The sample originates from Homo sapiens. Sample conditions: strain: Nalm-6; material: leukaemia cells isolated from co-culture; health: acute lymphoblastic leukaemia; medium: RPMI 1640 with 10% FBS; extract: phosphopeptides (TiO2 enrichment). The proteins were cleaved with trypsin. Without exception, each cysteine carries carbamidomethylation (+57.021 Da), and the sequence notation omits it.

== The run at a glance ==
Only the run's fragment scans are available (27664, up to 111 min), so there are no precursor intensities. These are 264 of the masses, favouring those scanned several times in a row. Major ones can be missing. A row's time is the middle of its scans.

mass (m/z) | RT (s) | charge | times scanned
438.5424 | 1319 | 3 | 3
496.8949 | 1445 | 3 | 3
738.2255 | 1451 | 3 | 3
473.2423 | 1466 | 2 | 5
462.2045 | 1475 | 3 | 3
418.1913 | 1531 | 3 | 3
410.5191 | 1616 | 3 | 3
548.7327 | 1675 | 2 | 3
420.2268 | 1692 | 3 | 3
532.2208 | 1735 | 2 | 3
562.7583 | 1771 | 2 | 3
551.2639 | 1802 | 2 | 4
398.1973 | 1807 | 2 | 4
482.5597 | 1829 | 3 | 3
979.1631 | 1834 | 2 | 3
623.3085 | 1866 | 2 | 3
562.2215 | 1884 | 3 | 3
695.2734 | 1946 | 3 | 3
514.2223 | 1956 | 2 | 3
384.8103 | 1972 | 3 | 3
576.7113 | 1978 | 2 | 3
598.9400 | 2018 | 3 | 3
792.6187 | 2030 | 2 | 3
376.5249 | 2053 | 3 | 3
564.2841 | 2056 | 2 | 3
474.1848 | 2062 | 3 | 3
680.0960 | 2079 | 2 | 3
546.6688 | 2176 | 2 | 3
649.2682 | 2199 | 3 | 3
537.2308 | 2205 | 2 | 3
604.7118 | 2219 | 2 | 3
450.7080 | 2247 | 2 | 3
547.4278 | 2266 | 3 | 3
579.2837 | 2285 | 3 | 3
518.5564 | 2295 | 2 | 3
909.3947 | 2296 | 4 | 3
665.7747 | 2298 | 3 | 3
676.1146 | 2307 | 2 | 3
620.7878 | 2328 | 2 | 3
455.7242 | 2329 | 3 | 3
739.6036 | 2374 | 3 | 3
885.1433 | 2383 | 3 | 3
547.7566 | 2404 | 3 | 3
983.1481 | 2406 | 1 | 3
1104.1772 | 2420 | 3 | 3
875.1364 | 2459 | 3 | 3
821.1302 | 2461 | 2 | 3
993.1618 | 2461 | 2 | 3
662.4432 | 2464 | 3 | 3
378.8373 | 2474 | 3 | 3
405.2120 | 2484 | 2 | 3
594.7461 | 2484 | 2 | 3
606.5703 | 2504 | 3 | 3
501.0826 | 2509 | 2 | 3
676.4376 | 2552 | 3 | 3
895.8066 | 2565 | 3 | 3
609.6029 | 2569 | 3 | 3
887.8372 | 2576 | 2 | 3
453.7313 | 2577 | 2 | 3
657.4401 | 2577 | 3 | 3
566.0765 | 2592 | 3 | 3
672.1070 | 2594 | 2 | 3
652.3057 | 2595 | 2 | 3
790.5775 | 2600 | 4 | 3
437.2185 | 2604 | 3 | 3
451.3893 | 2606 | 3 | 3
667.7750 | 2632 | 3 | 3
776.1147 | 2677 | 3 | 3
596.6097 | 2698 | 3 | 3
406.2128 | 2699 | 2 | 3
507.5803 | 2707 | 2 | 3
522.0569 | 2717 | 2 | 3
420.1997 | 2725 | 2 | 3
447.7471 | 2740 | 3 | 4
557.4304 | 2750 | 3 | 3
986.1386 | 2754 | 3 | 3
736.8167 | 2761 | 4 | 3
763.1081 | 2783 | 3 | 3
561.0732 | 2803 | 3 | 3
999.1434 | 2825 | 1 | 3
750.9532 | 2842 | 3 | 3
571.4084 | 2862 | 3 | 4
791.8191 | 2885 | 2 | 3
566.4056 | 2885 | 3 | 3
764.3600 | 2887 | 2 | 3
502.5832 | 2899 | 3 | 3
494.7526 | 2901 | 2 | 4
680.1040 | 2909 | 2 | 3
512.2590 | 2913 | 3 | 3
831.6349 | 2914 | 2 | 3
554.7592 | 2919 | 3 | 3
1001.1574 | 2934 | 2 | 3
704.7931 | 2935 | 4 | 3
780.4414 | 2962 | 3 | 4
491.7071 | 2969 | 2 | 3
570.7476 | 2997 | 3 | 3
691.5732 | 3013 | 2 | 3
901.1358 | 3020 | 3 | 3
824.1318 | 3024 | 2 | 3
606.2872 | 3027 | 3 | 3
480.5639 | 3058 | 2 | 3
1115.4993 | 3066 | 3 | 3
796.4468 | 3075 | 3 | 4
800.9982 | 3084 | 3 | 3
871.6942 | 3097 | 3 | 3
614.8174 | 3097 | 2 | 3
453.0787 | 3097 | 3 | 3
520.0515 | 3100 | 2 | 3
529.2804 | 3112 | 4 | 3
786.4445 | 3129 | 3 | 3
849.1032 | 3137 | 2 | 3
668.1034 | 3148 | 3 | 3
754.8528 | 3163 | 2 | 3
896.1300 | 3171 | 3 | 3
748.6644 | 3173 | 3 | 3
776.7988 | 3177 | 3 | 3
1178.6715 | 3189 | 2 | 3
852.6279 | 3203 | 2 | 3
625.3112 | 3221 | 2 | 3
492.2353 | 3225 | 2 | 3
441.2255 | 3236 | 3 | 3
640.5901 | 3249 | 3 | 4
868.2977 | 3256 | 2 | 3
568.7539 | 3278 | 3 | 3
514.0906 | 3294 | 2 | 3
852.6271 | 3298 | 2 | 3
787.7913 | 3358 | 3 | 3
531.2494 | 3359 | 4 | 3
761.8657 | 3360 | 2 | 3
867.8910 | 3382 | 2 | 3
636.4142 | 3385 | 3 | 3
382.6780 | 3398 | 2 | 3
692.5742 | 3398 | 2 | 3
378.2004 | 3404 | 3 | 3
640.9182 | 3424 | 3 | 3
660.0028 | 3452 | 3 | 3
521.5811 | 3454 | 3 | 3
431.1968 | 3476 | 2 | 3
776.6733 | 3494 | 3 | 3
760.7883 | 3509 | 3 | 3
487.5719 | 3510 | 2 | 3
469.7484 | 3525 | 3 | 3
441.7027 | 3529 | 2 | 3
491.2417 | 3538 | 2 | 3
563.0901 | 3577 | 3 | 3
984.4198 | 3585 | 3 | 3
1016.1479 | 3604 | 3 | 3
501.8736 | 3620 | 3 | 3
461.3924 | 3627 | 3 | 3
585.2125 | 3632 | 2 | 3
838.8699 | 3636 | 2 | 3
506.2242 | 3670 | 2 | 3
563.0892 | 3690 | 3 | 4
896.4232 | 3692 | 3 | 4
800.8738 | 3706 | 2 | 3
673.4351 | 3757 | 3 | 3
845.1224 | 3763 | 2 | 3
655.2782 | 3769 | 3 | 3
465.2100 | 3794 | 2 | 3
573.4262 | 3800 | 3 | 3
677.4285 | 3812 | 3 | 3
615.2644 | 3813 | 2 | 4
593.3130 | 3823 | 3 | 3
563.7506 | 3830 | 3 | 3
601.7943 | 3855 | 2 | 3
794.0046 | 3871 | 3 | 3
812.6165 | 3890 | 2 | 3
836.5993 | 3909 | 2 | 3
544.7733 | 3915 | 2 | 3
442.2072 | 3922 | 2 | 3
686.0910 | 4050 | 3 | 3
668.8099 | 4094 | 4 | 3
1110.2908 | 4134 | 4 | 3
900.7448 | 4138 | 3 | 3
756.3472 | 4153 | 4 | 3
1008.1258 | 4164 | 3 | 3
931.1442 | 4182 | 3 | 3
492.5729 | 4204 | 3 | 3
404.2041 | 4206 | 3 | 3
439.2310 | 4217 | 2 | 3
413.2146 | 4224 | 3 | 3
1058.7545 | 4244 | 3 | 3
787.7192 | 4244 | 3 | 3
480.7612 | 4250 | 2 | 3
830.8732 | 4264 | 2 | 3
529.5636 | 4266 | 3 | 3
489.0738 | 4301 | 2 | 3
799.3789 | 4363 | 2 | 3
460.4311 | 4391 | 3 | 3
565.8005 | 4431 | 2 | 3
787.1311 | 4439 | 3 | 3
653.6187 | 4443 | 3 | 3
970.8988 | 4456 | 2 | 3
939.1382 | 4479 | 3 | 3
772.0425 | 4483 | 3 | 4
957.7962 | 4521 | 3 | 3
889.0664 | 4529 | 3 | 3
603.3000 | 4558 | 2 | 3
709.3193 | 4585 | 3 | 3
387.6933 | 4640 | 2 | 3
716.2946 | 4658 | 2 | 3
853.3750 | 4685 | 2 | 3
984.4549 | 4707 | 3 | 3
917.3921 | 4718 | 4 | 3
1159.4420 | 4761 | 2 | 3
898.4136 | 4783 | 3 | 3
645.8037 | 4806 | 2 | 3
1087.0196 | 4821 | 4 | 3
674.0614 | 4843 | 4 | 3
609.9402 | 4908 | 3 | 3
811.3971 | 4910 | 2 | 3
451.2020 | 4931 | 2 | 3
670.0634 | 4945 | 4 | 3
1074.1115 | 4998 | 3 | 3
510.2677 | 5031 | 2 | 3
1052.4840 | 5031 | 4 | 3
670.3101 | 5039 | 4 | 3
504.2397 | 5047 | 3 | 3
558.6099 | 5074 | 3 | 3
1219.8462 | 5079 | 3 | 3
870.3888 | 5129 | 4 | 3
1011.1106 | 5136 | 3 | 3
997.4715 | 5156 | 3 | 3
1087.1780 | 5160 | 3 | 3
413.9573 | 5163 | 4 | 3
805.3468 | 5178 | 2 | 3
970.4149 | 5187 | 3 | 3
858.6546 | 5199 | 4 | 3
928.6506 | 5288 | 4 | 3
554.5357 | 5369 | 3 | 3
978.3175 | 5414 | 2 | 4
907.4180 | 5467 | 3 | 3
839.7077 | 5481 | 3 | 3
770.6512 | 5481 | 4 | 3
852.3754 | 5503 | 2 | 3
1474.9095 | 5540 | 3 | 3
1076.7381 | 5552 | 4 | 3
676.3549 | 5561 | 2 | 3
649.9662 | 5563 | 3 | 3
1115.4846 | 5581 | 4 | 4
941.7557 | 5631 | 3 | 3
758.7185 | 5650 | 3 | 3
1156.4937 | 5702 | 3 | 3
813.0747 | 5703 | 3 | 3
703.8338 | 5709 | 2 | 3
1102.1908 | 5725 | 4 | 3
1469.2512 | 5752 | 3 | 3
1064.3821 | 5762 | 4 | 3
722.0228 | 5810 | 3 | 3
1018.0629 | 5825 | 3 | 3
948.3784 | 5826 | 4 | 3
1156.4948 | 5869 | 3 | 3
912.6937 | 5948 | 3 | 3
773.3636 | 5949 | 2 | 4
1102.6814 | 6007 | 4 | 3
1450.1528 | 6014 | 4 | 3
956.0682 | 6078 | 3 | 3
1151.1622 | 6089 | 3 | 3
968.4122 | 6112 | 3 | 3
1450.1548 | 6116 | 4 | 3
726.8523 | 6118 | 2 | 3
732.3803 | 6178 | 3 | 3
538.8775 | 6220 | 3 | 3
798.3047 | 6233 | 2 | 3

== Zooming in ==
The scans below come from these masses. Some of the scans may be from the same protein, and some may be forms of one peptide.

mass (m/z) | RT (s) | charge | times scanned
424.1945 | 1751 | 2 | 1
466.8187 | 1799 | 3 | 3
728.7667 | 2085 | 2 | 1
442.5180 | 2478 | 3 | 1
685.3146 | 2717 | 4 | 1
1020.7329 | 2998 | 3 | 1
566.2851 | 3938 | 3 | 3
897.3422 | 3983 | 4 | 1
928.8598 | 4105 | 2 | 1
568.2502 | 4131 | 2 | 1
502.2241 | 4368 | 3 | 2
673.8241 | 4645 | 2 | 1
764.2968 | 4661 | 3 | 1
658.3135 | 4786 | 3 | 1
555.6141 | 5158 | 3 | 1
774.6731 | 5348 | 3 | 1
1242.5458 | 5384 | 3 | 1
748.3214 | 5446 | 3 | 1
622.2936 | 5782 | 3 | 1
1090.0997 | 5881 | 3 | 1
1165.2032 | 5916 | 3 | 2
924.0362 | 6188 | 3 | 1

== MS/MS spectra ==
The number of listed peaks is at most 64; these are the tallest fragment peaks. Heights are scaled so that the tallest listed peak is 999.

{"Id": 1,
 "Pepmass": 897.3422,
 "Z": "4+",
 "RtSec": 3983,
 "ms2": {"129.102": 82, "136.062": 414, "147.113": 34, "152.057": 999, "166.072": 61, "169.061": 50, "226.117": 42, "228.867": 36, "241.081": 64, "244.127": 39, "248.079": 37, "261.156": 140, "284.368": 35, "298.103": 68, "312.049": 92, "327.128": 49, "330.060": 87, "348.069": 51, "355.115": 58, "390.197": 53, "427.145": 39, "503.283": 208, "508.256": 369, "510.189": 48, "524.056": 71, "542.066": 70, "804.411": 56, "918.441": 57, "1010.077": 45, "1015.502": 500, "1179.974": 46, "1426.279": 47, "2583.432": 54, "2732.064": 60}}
Ions assigned: y(1)-H2O (129.102), y(1) (147.113), b(2)-H2O (169.061), y(2)-NH3 (244.127), y(2) (261.156), b(3)-H2O (298.103), int. PND (327.128), y(3) (390.197), b(4)-H2O (427.145), y(4) (503.283), y(9)++ (508.256), y(7) (804.411), y(9) (1015.502)
Match: EGEETEGS(ph)EEDDKENDKT(ph)EEMPNDSVLENK, outside chance; alternatively EGEET(ph)EGS(ph)EEDDKENDKTEEMPNDSVLENK, outside chance; alternatively EGEET(ph)EGSEEDDKENDKT(ph)EEMPNDSVLENK, outside chance
Same sequence; the site is what is uncertain.
Source protein: Nuclear autoantigenic sperm protein (NASP, P49321), if the peptide is right

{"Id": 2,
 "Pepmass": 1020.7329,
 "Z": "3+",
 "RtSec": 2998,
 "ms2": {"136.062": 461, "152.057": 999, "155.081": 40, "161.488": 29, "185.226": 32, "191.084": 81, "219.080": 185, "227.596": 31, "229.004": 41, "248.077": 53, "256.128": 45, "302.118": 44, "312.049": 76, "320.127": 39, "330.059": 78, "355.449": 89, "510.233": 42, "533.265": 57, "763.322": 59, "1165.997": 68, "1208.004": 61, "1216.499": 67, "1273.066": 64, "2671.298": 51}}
Ions assigned: b(2)-CH4SO (155.081), a(2) (191.084), b(2) (219.080), b(3)-CH4SO (256.128), b(3)-H2O (302.118), b(3) (320.127), y(5) (533.265), y(7) (763.322)
Match: M(ox)ATLTSGGEKPNKDLES(ph)CS(ph)DDDNQGSK, outside chance; alternatively M(ox)ATLTS(ph)GGEKPNKDLES(ph)CSDDDNQGSK, outside chance; alternatively M(ox)ATLTS(ph)GGEKPNKDLESCS(ph)DDDNQGSK, outside chance; alternatively M(ox)ATLT(ph)SGGEKPNKDLES(ph)CSDDDNQGSK, outside chance
Same sequence; the site is what is uncertain.
Source protein: G patch domain-containing protein 4 (GPATCH4, Q5T3I0), if the peptide is right

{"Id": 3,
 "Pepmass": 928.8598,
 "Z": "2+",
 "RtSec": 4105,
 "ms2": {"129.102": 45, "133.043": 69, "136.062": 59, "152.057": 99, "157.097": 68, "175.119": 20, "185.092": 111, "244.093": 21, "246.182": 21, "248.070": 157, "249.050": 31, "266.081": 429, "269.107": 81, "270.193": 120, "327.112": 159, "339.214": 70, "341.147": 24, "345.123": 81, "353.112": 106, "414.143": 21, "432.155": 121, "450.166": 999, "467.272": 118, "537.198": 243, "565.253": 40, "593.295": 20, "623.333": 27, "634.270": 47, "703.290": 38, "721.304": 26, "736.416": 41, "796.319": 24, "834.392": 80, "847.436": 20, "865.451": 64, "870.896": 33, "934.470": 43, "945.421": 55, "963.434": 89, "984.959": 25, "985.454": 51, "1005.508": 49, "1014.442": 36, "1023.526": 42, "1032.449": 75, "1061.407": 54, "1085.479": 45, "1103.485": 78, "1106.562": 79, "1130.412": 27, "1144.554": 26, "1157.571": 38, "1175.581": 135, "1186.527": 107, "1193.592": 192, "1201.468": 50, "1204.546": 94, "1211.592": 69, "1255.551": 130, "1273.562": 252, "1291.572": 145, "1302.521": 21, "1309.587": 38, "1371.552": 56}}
Ions assigned: C(cam) immonium (133.043), int. SP-CO (157.097), int. SP (185.092), y(2)-H2O (248.070), y(2) (266.081), b(2) (270.193), int. PSC-H2O (327.112), b(3)-H3PO4 (339.214), int. PSC (345.123), y(3) (353.112), y(4)-H2O (432.155), y(4) (450.166), b(4)-H3PO4 (467.272), y(5) (537.198), b(4) (565.253), b(5)-H3PO4 (634.270), b(6)-H3PO4 (721.304), y(8) (796.319), b(7)-H3PO4 (834.392), b(8)-H3PO4 (963.434), b(8) (1061.407), b(10)-H2O (1201.468), b(11)-H2O (1302.521), b(12)-H3PO4 (1309.587)
Match: RLS(ph)QS(ph)SLESATSPSCS, favoured; alternatively RLS(ph)QSS(ph)LESATSPSCS, outside chance
Same sequence; the site is what is uncertain.
Source protein: Regulating synaptic membrane exocytosis protein 3 (RIMS3, Q9UJD0)

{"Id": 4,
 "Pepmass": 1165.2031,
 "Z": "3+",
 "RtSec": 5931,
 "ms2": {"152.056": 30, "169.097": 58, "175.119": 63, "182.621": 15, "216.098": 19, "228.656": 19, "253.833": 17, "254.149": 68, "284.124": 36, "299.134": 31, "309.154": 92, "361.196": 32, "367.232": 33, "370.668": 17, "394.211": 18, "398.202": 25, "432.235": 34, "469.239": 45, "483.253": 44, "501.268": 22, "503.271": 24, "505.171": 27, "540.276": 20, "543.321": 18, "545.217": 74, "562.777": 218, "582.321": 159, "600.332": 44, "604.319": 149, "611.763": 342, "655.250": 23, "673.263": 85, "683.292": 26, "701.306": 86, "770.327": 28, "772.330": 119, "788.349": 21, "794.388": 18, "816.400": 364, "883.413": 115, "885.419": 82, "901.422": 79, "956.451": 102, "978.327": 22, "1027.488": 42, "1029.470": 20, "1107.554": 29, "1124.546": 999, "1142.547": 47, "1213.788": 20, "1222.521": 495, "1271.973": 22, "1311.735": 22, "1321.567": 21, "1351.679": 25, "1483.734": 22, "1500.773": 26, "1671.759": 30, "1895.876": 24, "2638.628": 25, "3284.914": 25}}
Ions assigned: none made
Match: none found

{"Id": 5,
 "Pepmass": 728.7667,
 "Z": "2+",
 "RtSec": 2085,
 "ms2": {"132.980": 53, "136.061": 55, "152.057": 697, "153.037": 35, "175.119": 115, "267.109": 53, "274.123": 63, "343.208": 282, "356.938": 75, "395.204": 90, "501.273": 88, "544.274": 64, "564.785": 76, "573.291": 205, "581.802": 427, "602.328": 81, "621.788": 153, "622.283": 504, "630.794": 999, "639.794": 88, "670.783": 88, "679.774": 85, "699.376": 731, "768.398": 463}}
Ions assigned: y(1) (175.119), y(3) (343.208), y(5) (501.273), y(6) (602.328), precursor-H3PO4++ (679.774), y(7) (699.376), y(8)-H3PO4 (768.398)
Match: S(ph)QS(ph)KS(ph)PTGTPAR, probable
Source protein: Transformer-2 protein homolog alpha (TRA2A, Q13595)

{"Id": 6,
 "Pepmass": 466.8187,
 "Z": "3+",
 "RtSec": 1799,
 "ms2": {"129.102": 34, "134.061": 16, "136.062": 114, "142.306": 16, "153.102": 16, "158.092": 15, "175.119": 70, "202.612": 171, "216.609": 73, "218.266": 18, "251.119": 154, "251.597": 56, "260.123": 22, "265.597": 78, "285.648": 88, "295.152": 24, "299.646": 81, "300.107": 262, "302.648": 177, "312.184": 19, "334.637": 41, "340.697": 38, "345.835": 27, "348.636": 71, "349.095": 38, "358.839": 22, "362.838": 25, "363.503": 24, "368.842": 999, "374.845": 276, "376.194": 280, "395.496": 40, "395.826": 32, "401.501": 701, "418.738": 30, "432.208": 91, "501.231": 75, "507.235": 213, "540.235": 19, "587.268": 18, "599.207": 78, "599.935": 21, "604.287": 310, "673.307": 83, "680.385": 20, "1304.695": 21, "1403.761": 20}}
Ions assigned: y(1)-NH3 (158.092), y(1) (175.119), b(4)-H3PO4++ (265.597), y(5)++ (302.648), b(5)-H3PO4++ (349.095), y(3) (376.194), y(4) (507.235), y(5) (604.287), y(6)-H3PO4 (673.307)
Match: S(ph)RS(ph)HS(ph)PMSNR, secure
Source protein: Transformer-2 protein homolog alpha (TRA2A, Q13595)

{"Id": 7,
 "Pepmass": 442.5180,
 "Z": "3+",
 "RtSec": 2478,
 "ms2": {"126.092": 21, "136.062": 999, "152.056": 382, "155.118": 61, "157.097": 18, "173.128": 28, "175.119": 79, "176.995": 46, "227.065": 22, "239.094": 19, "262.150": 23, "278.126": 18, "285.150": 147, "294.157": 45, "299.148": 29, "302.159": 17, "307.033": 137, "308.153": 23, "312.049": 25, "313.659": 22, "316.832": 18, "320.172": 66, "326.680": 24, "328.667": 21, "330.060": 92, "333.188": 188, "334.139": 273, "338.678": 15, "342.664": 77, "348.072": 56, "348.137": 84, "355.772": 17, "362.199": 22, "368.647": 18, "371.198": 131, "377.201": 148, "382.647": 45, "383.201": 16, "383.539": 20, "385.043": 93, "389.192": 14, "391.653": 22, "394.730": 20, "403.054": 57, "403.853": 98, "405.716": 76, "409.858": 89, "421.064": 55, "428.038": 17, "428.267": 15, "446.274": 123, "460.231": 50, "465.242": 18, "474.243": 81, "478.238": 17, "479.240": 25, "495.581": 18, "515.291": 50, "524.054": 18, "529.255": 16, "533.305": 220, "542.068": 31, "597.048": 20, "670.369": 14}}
Ions assigned: y(1) (175.119), y(2) (262.150), b(3)-H3PO4 (320.172), y(6)-H2O++ (326.680), y(3) (333.188), b(6)-H3PO4++ (348.137), y(7)-H2O++ (362.199), y(7)++ (371.198), b(7)-H3PO4++ (391.653), y(8)-H3PO4++ (405.716), precursor-H3PO4+++ (409.858), y(4)-H2O (428.267), y(4) (446.274), y(9)-H3PO4++ (474.243), y(5)-H2O (515.291), y(5) (533.305), y(6) (670.369)
Match: S(ph)LHS(ph)AHSLASR, probable; alternatively S(ph)LHSAHS(ph)LASR, outside chance
Same sequence; the site is what is uncertain.
Source protein: Protein transport protein Sec16A (SEC16A, O15027)

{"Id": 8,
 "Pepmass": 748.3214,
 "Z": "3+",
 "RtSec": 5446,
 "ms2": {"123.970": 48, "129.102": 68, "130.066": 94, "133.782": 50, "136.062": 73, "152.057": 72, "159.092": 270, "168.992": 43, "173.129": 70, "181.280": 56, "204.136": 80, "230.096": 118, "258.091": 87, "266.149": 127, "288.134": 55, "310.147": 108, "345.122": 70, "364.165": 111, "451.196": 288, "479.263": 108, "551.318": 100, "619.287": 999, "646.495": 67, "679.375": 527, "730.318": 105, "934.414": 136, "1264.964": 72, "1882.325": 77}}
Ions assigned: y(1)-H2O (129.102), W immonium (159.092), a(2) (173.129), y(2) (204.136), int. PC-CO (230.096), int. PC (258.091), int. TW (288.134), y(6)++ (310.147), int. PCS (345.122), y(3) (364.165), y(4) (451.196), b(6)-H3PO4 (551.318), y(6) (619.287), b(7)-H3PO4 (679.375), y(7)-H2O (730.318), y(8) (934.414)
Match: SLAS(ph)PLQPCSSTWEPASCGK, favoured; alternatively S(ph)LASPLQPCSSTWEPASCGK, outside chance
Same sequence; the site is what is uncertain.
Source protein: Transcriptional activator Myb (MYB, P10242)

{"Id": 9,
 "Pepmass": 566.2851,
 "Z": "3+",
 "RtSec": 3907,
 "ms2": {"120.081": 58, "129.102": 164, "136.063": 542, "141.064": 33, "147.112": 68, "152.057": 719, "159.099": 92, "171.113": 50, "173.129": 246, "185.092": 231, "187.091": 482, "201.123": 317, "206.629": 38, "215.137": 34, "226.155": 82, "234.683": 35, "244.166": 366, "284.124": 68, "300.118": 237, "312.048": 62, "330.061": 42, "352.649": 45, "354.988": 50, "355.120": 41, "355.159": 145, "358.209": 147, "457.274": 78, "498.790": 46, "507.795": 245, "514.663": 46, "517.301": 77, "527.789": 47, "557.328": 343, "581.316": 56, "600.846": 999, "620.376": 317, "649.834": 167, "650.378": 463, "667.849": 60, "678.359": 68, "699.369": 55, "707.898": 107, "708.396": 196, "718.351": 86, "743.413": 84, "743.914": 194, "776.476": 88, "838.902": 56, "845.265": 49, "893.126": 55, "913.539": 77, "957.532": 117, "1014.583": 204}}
Ions assigned: y(1)-H2O (129.102), y(1) (147.112), int. VT-CO (173.129), b(2) (185.092), int. VT (201.123), y(2)-H2O (226.155), y(2) (244.166), b(3) (300.118), y(8)-H3PO4++ (457.274), y(9)-H3PO4++ (507.795), y(10)-H3PO4++ (557.328), y(11)-H3PO4++ (600.846), y(6)-H3PO4 (620.376), y(11)++ (649.834), y(12)-H3PO4++ (650.378), b(13)-H3PO4++ (678.359), y(12)++ (699.369), y(13)-H3PO4++ (707.898), y(6) (718.351), y(14)-H3PO4++ (743.413), y(7)-H3PO4 (776.476), y(8)-H3PO4 (913.539), y(9)-H3PO4 (1014.583)
Match: (ac)-AADVSVTHRPPLS(ph)PK, secure
Source protein: Isoform 2 of Ribonucleoprotein PTB-binding 1 (RAVER1, Q8IY67-2) (or a close relative)

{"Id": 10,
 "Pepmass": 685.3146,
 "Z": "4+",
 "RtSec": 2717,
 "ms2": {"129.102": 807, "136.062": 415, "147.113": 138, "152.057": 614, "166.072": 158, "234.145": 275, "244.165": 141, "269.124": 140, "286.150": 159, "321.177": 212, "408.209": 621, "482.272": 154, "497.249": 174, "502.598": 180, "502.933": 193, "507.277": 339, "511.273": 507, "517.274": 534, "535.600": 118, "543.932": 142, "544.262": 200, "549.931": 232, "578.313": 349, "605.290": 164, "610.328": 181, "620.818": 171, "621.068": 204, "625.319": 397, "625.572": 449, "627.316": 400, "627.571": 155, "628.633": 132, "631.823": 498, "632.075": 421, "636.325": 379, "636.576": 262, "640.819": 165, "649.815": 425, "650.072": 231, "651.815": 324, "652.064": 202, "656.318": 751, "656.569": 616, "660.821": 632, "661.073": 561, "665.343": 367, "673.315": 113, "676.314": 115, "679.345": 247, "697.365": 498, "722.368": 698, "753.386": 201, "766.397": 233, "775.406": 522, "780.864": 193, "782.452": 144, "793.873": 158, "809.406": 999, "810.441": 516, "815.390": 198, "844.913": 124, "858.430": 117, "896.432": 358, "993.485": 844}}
Ions assigned: y(1)-H2O (129.102), y(1) (147.113), y(2) (234.145), b(2)-NH3 (269.124), b(2) (286.150), y(3) (321.177), y(4) (408.209), b(4) (482.272), y(11)++ (497.249), y(5) (507.277), y(6) (578.313), b(5) (610.328), precursor-H3PO4++++ (660.821), precursor-H3PO4++++ isotope (661.073), y(7) (665.343), b(6)-H2O (679.345), b(6) (697.365), y(8) (722.368), a(7) (782.452), y(9) (809.406), b(7) (810.441), y(10) (896.432), y(11) (993.485)
Match: ERPVQSLKTS(ph)RDTS(ph)PSSGSAVSSSK, uncertain; alternatively ERPVQSLKT(ph)SRDTS(ph)PSSGSAVSSSK, outside chance; alternatively ERPVQSLKTSRDT(ph)S(ph)PSSGSAVSSSK, outside chance; alternatively ERPVQSLKT(ph)S(ph)RDTSPSSGSAVSSSK, outside chance
Same sequence; the site is what is uncertain.
Source protein: Periphilin-1 (PPHLN1, Q8NEY8)

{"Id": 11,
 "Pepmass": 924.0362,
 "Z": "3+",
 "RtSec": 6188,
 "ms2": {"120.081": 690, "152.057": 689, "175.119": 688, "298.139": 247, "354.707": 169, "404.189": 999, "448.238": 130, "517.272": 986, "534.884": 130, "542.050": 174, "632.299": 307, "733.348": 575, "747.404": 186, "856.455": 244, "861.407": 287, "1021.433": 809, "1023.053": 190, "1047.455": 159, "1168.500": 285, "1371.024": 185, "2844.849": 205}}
Ions assigned: F immonium (120.081), y(1) (175.119), int. PAE (298.139), y(4) (404.189), y(5) (517.272), y(6) (632.299), y(7) (733.348), y(8) (861.407), y(9) (1021.433), b(11)-H3PO4 (1047.455), y(10) (1168.500)
Match: SSAFS(ph)PLGGCTPAECFCQTDIGGDR, uncertain; alternatively S(ph)SAFSPLGGCTPAECFCQTDIGGDR, outside chance; alternatively SS(ph)AFSPLGGCTPAECFCQTDIGGDR, outside chance; alternatively SSAFSPLGGCT(ph)PAECFCQTDIGGDR, outside chance
Same sequence; the site is what is uncertain.
Source protein: A-kinase anchor protein 11 (AKAP11, Q9UKA4)

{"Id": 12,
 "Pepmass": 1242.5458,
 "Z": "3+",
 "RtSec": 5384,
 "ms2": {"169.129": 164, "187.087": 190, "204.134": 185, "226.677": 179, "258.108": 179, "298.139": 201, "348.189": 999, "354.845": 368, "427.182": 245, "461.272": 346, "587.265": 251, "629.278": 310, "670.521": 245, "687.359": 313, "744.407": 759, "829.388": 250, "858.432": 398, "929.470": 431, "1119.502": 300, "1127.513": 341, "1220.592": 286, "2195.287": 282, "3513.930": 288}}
Ions assigned: y(2) (204.134), int. EQ (258.108), int. PAE (298.139), y(4) (348.189), int. PAEE (427.182), y(5) (461.272), b(5) (629.278), b(7) (829.388), y(9) (858.432), y(10) (929.470), y(23)-H3PO4++ (1127.513)
Match: IEEQELSENTSLPAEEANGSLS(ph)EEEANGPELGSGK picked at isotope +1, uncertain; alternatively IEEQELSENTSLPAEEANGS(ph)LSEEEANGPELGSGK picked at isotope +1, outside chance
Same sequence; the site is what is uncertain.
Source protein: Telomerase Cajal body protein 1 (WRAP53, Q9BUR4)

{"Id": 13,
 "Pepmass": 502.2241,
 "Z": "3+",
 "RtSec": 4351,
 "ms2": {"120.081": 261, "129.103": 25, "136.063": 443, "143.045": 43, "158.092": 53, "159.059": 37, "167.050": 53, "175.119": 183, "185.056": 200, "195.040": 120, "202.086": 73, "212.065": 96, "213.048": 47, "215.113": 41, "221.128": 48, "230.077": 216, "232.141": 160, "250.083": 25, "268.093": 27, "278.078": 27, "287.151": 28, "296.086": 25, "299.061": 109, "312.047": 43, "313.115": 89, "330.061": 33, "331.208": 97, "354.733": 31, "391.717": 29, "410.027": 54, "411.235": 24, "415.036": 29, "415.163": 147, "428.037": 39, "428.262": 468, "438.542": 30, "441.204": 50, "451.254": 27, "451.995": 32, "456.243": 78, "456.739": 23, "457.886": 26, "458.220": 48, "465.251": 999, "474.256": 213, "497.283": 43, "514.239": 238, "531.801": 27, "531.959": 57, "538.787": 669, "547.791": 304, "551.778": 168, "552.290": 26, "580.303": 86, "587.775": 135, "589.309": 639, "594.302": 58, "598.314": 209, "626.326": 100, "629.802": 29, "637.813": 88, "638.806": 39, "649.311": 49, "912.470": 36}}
Ions assigned: F immonium (120.081), y(1)-NH3 (158.092), y(1) (175.119), b(2)-H2O (212.065), b(2)-NH3 (213.048), y(2)-NH3 (215.113), b(2) (230.077), y(2) (232.141), b(3)-H2O (313.115), y(3) (331.208), y(7)-H3PO4++ (391.717), y(4)-NH3 (411.235), y(4) (428.262), y(8)-H3PO4++ (465.251), y(5)-H3PO4 (497.283), y(8)++ (514.239), y(9)-H3PO4++ (538.787), int. TFFR (552.290), y(9)++ (587.775), y(10)-H3PO4++ (589.309), y(6)-H3PO4 (626.326)
Match: DNTFFRES(ph)PVGR, secure
Source protein: Periphilin-1 (PPHLN1, Q8NEY8)

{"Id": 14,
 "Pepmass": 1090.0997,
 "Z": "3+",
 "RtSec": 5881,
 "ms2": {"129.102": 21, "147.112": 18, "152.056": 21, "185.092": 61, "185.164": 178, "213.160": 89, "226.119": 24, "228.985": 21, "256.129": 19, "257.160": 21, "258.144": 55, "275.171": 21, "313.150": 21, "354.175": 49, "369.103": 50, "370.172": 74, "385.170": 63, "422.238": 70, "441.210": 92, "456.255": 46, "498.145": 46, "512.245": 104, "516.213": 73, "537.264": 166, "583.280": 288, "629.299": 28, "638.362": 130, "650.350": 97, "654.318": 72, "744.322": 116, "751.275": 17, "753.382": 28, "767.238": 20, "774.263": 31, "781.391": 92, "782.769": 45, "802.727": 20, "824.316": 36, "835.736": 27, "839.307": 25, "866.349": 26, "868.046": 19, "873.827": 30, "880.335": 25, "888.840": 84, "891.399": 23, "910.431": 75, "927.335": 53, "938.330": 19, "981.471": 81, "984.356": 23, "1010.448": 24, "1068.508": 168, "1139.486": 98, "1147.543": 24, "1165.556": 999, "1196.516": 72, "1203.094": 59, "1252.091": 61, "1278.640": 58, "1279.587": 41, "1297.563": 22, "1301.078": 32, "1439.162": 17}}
Ions assigned: y(1)-H2O (129.102), y(1) (147.112), int. PS (185.092), a(2) (185.164), b(2) (213.160), int. PSA (256.129), y(2)-H2O (257.160), y(2)-NH3 (258.144), y(2) (275.171), int. PSAE (385.170), y(3) (422.238), int. PSAEM (516.213), y(4) (537.264), y(10)++ (583.280), int. PSAEMI (629.299), y(5) (650.350), y(6) (781.391), y(7) (910.431), y(8) (981.471), b(9) (1010.448), y(9) (1068.508), b(10) (1139.486), y(10)-H2O (1147.543), y(10) (1165.556), b(11) (1196.516), y(11) (1278.640), b(12) (1297.563)
Match: VLSGNCNHQEGTS(ph)S(ph)DDELPSAEMIDFQK, probable; alternatively VLSGNCNHQEGT(ph)SS(ph)DDELPSAEMIDFQK, outside chance; alternatively VLSGNCNHQEGT(ph)S(ph)SDDELPSAEMIDFQK, outside chance
Same sequence; the site is what is uncertain.
Source protein: Intron Large complex component GCFC2 (GCFC2, P16383)

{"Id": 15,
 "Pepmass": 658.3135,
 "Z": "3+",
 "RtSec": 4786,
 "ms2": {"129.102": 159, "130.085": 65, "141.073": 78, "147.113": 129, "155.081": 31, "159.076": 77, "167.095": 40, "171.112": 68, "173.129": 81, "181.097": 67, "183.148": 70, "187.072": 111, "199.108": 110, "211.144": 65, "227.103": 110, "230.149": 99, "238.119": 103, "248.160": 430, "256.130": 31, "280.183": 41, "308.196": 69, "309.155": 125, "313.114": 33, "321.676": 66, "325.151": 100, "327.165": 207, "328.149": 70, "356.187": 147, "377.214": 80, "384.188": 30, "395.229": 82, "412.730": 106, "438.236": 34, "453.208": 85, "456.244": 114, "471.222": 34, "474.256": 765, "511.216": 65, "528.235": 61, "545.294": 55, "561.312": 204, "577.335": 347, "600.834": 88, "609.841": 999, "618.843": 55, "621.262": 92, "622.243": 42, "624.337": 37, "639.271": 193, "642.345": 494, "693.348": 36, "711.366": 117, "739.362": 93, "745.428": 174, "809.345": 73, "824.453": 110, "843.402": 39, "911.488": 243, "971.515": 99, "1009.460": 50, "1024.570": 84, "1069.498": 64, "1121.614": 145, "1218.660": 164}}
Ions assigned: y(1)-H2O (129.102), y(1)-NH3 (130.085), y(1) (147.113), int. GP (155.081), a(2) (159.076), int. PT-CO (171.112), int. PT-H2O (181.097), int. PL-CO (183.148), b(2) (187.072), int. PT (199.108), int. PL (211.144), int. PE (227.103), y(2)-H2O (230.149), int. GPT-H2O (238.119), y(2) (248.160), int. GPT (256.130), int. PPL (308.196), int. PTQ-H2O (309.155), b(4)-H2O (313.114), y(6)++ (321.676), int. PTQ (327.165), int. PET (328.149), y(7)-H3PO4++ (356.187), int. GPTQ (384.188), int. PPLS (395.229), y(8)-H3PO4++ (412.730), y(8)-NH3++ (453.208), y(4)-H2O (456.244), y(4) (474.256), b(6)-H2O (511.216), y(5) (545.294), y(11)-H3PO4++ (561.312), y(12)-H3PO4++ (609.841), y(6)-H2O (624.337), b(7)-H2O (639.271), y(6) (642.345), y(7)-H3PO4 (711.366), y(7) (809.345), y(8)-H3PO4 (824.453), y(9)-H3PO4 (911.488), y(9) (1009.460), y(10)-H3PO4 (1024.570), y(11)-H3PO4 (1121.614)
Match: ADSGPTQPPLSLS(ph)PAPETK, secure
Source protein: Protein transport protein Sec16A (SEC16A, O15027)

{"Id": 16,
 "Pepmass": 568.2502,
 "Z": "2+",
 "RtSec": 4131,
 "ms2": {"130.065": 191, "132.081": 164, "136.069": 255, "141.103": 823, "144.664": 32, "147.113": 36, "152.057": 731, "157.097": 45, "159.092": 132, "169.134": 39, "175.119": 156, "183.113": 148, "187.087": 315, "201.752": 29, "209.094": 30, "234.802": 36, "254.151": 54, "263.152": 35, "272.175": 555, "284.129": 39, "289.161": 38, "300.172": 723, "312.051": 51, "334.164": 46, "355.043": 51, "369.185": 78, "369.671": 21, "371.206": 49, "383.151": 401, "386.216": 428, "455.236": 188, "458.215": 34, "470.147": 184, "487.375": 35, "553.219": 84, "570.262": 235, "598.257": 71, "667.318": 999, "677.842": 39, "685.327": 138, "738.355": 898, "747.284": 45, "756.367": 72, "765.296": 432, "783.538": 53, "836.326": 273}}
Ions assigned: W immonium (159.092), y(1) (175.119), a(2) (272.175), y(2) (289.161), b(2) (300.172), y(6)-H3PO4++ (334.164), y(3)-NH3 (369.185), b(3) (371.206), y(6)++ (383.151), y(3) (386.216), y(4)-H3PO4 (455.236), y(4) (553.219), y(5)-H3PO4 (570.262), y(6)-H3PO4 (667.318), y(7)-H3PO4 (738.355), y(6)-H2O (747.284), y(6) (765.296), y(7) (836.326)
Match: LWAPDS(ph)PNR, secure
Source protein: Phospholipase A-2-activating protein (PLAA, Q9Y263)

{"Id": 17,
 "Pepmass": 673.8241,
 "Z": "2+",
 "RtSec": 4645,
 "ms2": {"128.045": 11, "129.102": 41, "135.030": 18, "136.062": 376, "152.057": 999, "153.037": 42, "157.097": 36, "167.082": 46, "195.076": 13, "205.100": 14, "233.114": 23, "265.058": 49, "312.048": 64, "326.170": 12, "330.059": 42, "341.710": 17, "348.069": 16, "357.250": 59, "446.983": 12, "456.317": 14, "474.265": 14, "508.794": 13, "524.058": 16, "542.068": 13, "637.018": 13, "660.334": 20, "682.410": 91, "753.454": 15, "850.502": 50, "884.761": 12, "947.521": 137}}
Ions assigned: y(1)-H2O (129.102), a(2) (205.100), y(6)++ (341.710), y(3) (357.250), y(4) (456.317), y(10)-H3PO4++ (508.794), y(6) (682.410), y(7) (753.454), y(8) (850.502)
Match: TMPS(ph)PAPEVPLK, favoured; alternatively T(ph)MPSPAPEVPLK, outside chance
Same sequence; the site is what is uncertain.
Source protein: Nuclear pore complex protein Nup98-Nup96 (NUP98, P52948)

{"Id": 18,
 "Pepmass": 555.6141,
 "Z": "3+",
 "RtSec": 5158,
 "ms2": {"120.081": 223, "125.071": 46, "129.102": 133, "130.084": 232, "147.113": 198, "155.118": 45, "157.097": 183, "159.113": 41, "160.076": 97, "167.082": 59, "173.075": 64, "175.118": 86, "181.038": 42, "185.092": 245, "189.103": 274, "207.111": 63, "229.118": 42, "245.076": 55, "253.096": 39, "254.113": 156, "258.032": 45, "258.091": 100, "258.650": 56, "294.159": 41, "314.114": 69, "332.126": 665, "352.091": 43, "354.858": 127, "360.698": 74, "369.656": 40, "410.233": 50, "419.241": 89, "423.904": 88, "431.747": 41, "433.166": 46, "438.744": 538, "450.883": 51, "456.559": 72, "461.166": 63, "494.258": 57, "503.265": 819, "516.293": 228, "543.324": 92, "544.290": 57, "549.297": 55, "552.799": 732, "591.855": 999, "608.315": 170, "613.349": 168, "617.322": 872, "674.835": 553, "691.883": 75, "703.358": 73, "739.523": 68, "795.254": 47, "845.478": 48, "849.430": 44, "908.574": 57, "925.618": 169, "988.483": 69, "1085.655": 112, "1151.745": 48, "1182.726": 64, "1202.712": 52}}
Ions assigned: y(1)-H2O (129.102), y(1)-NH3 (130.084), y(1) (147.113), a(2) (157.097), b(2)-H2O (167.082), b(2) (185.092), b(3)-H3PO4 (254.113), b(3) (352.091), y(9)++ (543.324), y(10)++ (591.855), y(12)-H3PO4++ (691.883), y(6) (739.523), y(8) (925.618), y(9) (1085.655)
Match: SPS(ph)MPCSVIRPILK, probable; alternatively S(ph)PSMPCSVIRPILK, outside chance
Same sequence; the site is what is uncertain.
Source protein: M-phase inducer phosphatase 2 (CDC25B, P30305)

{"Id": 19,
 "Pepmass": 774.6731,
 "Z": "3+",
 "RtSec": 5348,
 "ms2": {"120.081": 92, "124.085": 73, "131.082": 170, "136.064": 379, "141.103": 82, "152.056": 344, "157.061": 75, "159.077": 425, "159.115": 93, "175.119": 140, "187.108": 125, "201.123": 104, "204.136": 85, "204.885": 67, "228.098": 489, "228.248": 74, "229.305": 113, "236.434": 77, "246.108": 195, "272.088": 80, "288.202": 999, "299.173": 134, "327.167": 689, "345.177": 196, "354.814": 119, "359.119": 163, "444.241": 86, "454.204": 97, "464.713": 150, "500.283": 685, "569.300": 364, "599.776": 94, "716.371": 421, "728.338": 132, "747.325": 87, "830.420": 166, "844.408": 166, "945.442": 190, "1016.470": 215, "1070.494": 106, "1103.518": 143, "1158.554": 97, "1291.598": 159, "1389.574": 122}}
Ions assigned: F immonium (120.081), a(2) (131.082), b(2) (159.077), y(1) (175.119), int. SV (187.108), int. SI (201.123), b(3)-H2O (228.098), b(3) (246.108), y(2) (288.202), b(4)-H2O (327.167), b(4) (345.177), b(5) (444.241), y(4) (500.283), y(5)-H3PO4 (569.300), y(6)-H3PO4 (716.371), y(7)-H3PO4 (830.420), y(8)-H3PO4 (945.442), y(9)-H3PO4 (1016.470), b(12)-H2O (1103.518), y(12)-H3PO4 (1291.598), y(12) (1389.574)
Match: SASVVSSDSISTSADNFS(ph)PDLR, secure
Source protein: Phosphatidylinositol-3,5-bisphosphate 3-phosphatase MTMR2 (MTMR2, Q13614)

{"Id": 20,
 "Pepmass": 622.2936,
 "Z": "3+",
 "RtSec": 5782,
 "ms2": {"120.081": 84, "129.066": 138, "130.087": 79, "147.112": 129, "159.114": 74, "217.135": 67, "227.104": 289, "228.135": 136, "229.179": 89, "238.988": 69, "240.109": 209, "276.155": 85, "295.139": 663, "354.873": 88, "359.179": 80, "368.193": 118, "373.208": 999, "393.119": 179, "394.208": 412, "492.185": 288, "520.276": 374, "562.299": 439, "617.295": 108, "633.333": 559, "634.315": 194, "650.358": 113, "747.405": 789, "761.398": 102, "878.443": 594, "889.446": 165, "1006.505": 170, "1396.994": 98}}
Ions assigned: F immonium (120.081), y(1)-NH3 (130.087), y(1) (147.112), int. PE (227.104), int. QV (228.135), y(2) (276.155), b(3)-H3PO4 (295.139), int. PAAQ (368.193), y(3) (373.208), b(3) (393.119), b(4)-H3PO4 (394.208), b(4) (492.185), y(4) (520.276), b(6)-H3PO4 (562.299), y(5)-NH3 (617.295), b(7)-H3PO4 (633.333), y(5) (634.315), y(6) (747.405), b(8)-H3PO4 (761.398), y(7) (878.443), b(9)-H3PO4 (889.446), y(8) (1006.505)
Match: S(ph)PQVPAAQQMLNFPEK, secure
Source protein: SWI/SNF complex subunit SMARCC1 (SMARCC1, Q92922)

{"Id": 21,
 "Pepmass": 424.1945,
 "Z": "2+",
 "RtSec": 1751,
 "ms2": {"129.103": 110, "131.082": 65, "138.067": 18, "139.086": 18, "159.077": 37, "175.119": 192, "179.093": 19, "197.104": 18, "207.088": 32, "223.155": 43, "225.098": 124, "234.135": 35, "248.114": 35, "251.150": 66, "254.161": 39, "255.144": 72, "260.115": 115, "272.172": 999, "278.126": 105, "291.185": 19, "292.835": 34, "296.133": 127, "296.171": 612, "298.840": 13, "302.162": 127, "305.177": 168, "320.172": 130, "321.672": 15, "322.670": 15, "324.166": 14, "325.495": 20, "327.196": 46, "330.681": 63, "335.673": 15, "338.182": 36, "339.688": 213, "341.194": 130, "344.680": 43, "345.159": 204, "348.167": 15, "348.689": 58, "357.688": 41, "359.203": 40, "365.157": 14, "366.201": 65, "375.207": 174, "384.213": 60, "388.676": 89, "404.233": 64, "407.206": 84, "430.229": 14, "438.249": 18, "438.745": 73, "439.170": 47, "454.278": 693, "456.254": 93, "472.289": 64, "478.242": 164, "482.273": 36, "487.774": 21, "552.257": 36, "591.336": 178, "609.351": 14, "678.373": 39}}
Ions assigned: a(2) (131.082), b(2) (159.077), y(1) (175.119), int. SH-CO (197.104), int. SH-H2O (207.088), int. HL-CO (223.155), int. SH (225.098), int. HL (251.150), y(2)-H2O (254.161), y(2)-NH3 (255.144), y(2) (272.172), b(3)-H2O (278.126), b(3) (296.133), y(5)-H3PO4++ (296.171), int. SHL-H2O (320.172), int. SHL (338.182), y(6)-H3PO4++ (339.688), y(3)-H3PO4 (341.194), y(5)++ (345.159), precursor-H3PO4++ (375.207), y(6)++ (388.676), y(3) (439.170), y(4)-H3PO4 (454.278), b(5)-H3PO4 (478.242), y(4) (552.257), y(5)-H3PO4 (591.336), y(6)-H3PO4 (678.373)
Match: ASHLS(ph)PR, favoured; alternatively ASHIS(ph)PR, outside chance
I/L variants: identical fragment masses.
Source protein: DNA nucleotidylexotransferase (DNTT, P04053) (or a close relative)

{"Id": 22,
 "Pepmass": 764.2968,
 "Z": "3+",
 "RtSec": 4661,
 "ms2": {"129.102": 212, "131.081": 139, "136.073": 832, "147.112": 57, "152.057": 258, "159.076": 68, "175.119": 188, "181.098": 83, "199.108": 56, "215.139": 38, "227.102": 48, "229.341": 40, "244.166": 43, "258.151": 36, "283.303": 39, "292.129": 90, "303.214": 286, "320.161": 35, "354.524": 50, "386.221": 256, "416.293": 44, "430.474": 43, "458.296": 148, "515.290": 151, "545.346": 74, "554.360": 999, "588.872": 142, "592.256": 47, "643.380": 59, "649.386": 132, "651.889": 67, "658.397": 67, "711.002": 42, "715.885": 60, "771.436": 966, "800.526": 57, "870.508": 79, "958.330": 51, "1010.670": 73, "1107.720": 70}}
Ions assigned: a(2) (131.081), Y immonium (136.073), b(2) (159.076), y(1) (175.119), int. PE-CO (199.108), int. PE (227.102), int. YQ (292.129), y(2) (303.214), y(6)++ (386.221), y(3) (416.293), y(4) (545.346), y(6) (771.436), y(7) (870.508)
Match: SAYQEYDS(ph)DS(ph)DVPEELKR, outside chance; alternatively SAYQEY(ph)DS(ph)DSDVPEELKR, outside chance; alternatively SAYQEY(ph)DSDS(ph)DVPEELKR, outside chance; alternatively SAY(ph)QEYDS(ph)DSDVPEELKR, outside chance
Same sequence; the site is what is uncertain.
Source protein: Syndetin (VPS50, Q96JG6), if the peptide is right

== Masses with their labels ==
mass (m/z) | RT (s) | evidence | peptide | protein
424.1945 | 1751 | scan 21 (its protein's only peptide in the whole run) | ASHLS(ph)PR (I or L uncertain) | DNTT (or a close relative) (rests on one peptide)
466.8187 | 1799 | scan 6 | S(ph)RS(ph)HS(ph)PMSNR | TRA2A
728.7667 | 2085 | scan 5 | S(ph)QS(ph)KS(ph)PTGTPAR | TRA2A
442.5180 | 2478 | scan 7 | S(ph)LHS(ph)AHSLASR (site uncertain) | SEC16A
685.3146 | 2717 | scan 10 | ERPVQSLKTS(ph)RDTS(ph)PSSGSAVSSSK (site uncertain) | PPHLN1
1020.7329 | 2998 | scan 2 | M(ox)ATLTSGGEKPNKDLES(ph)CS(ph)DDDNQGSK (only a guess) | GPATCH4, if the peptide is right
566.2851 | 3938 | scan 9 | (ac)-AADVSVTHRPPLS(ph)PK | RAVER1 (or a close relative)
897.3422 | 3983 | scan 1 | EGEETEGS(ph)EEDDKENDKT(ph)EEMPNDSVLENK (only a guess) | NASP, if the peptide is right
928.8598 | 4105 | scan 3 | RLS(ph)QS(ph)SLESATSPSCS (site uncertain) | RIMS3
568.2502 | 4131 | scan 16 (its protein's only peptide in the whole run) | LWAPDS(ph)PNR | PLAA (rests on one peptide)
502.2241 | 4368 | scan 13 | DNTFFRES(ph)PVGR | PPHLN1
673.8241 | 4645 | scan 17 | TMPS(ph)PAPEVPLK (site uncertain) | NUP98
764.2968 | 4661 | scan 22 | SAYQEYDS(ph)DS(ph)DVPEELKR (only a guess) | VPS50, if the peptide is right
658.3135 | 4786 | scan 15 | ADSGPTQPPLSLS(ph)PAPETK | SEC16A
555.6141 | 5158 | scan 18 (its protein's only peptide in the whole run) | SPS(ph)MPCSVIRPILK (site uncertain) | CDC25B (rests on one peptide)
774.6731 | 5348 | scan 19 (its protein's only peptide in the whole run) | SASVVSSDSISTSADNFS(ph)PDLR | MTMR2 (rests on one peptide)
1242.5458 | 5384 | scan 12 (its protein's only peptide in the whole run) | IEEQELSENTSLPAEEANGSLS(ph)EEEANGPELGSGK picked at isotope +1 (site uncertain) | WRAP53 (rests on one peptide)
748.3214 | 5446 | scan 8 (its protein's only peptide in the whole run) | SLAS(ph)PLQPCSSTWEPASCGK (site uncertain) | MYB (rests on one peptide)
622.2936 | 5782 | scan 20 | S(ph)PQVPAAQQMLNFPEK | SMARCC1
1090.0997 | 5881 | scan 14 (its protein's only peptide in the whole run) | VLSGNCNHQEGTS(ph)S(ph)DDELPSAEMIDFQK (site uncertain) | GCFC2 (rests on one peptide)
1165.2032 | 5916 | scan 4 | unassigned | -
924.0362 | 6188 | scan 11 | SSAFS(ph)PLGGCTPAECFCQTDIGGDR (site uncertain) | AKAP11

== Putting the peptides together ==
- Scans 5 and 6: 2 peptides of Transformer-2 protein homolog alpha (TRA2A, Q13595). These scans cover residues 16-27 and 96-105 of its 282 residues.
- Scans 7 and 15: 2 peptides of Protein transport protein Sec16A (SEC16A, O15027). These scans cover residues 1356-1366 and 2071-2089 of its 2357 residues.
- Scans 10 and 13: 2 peptides of Periphilin-1 (PPHLN1, Q8NEY8). These scans cover residues 126-137 and 192-216 of its 458 residues.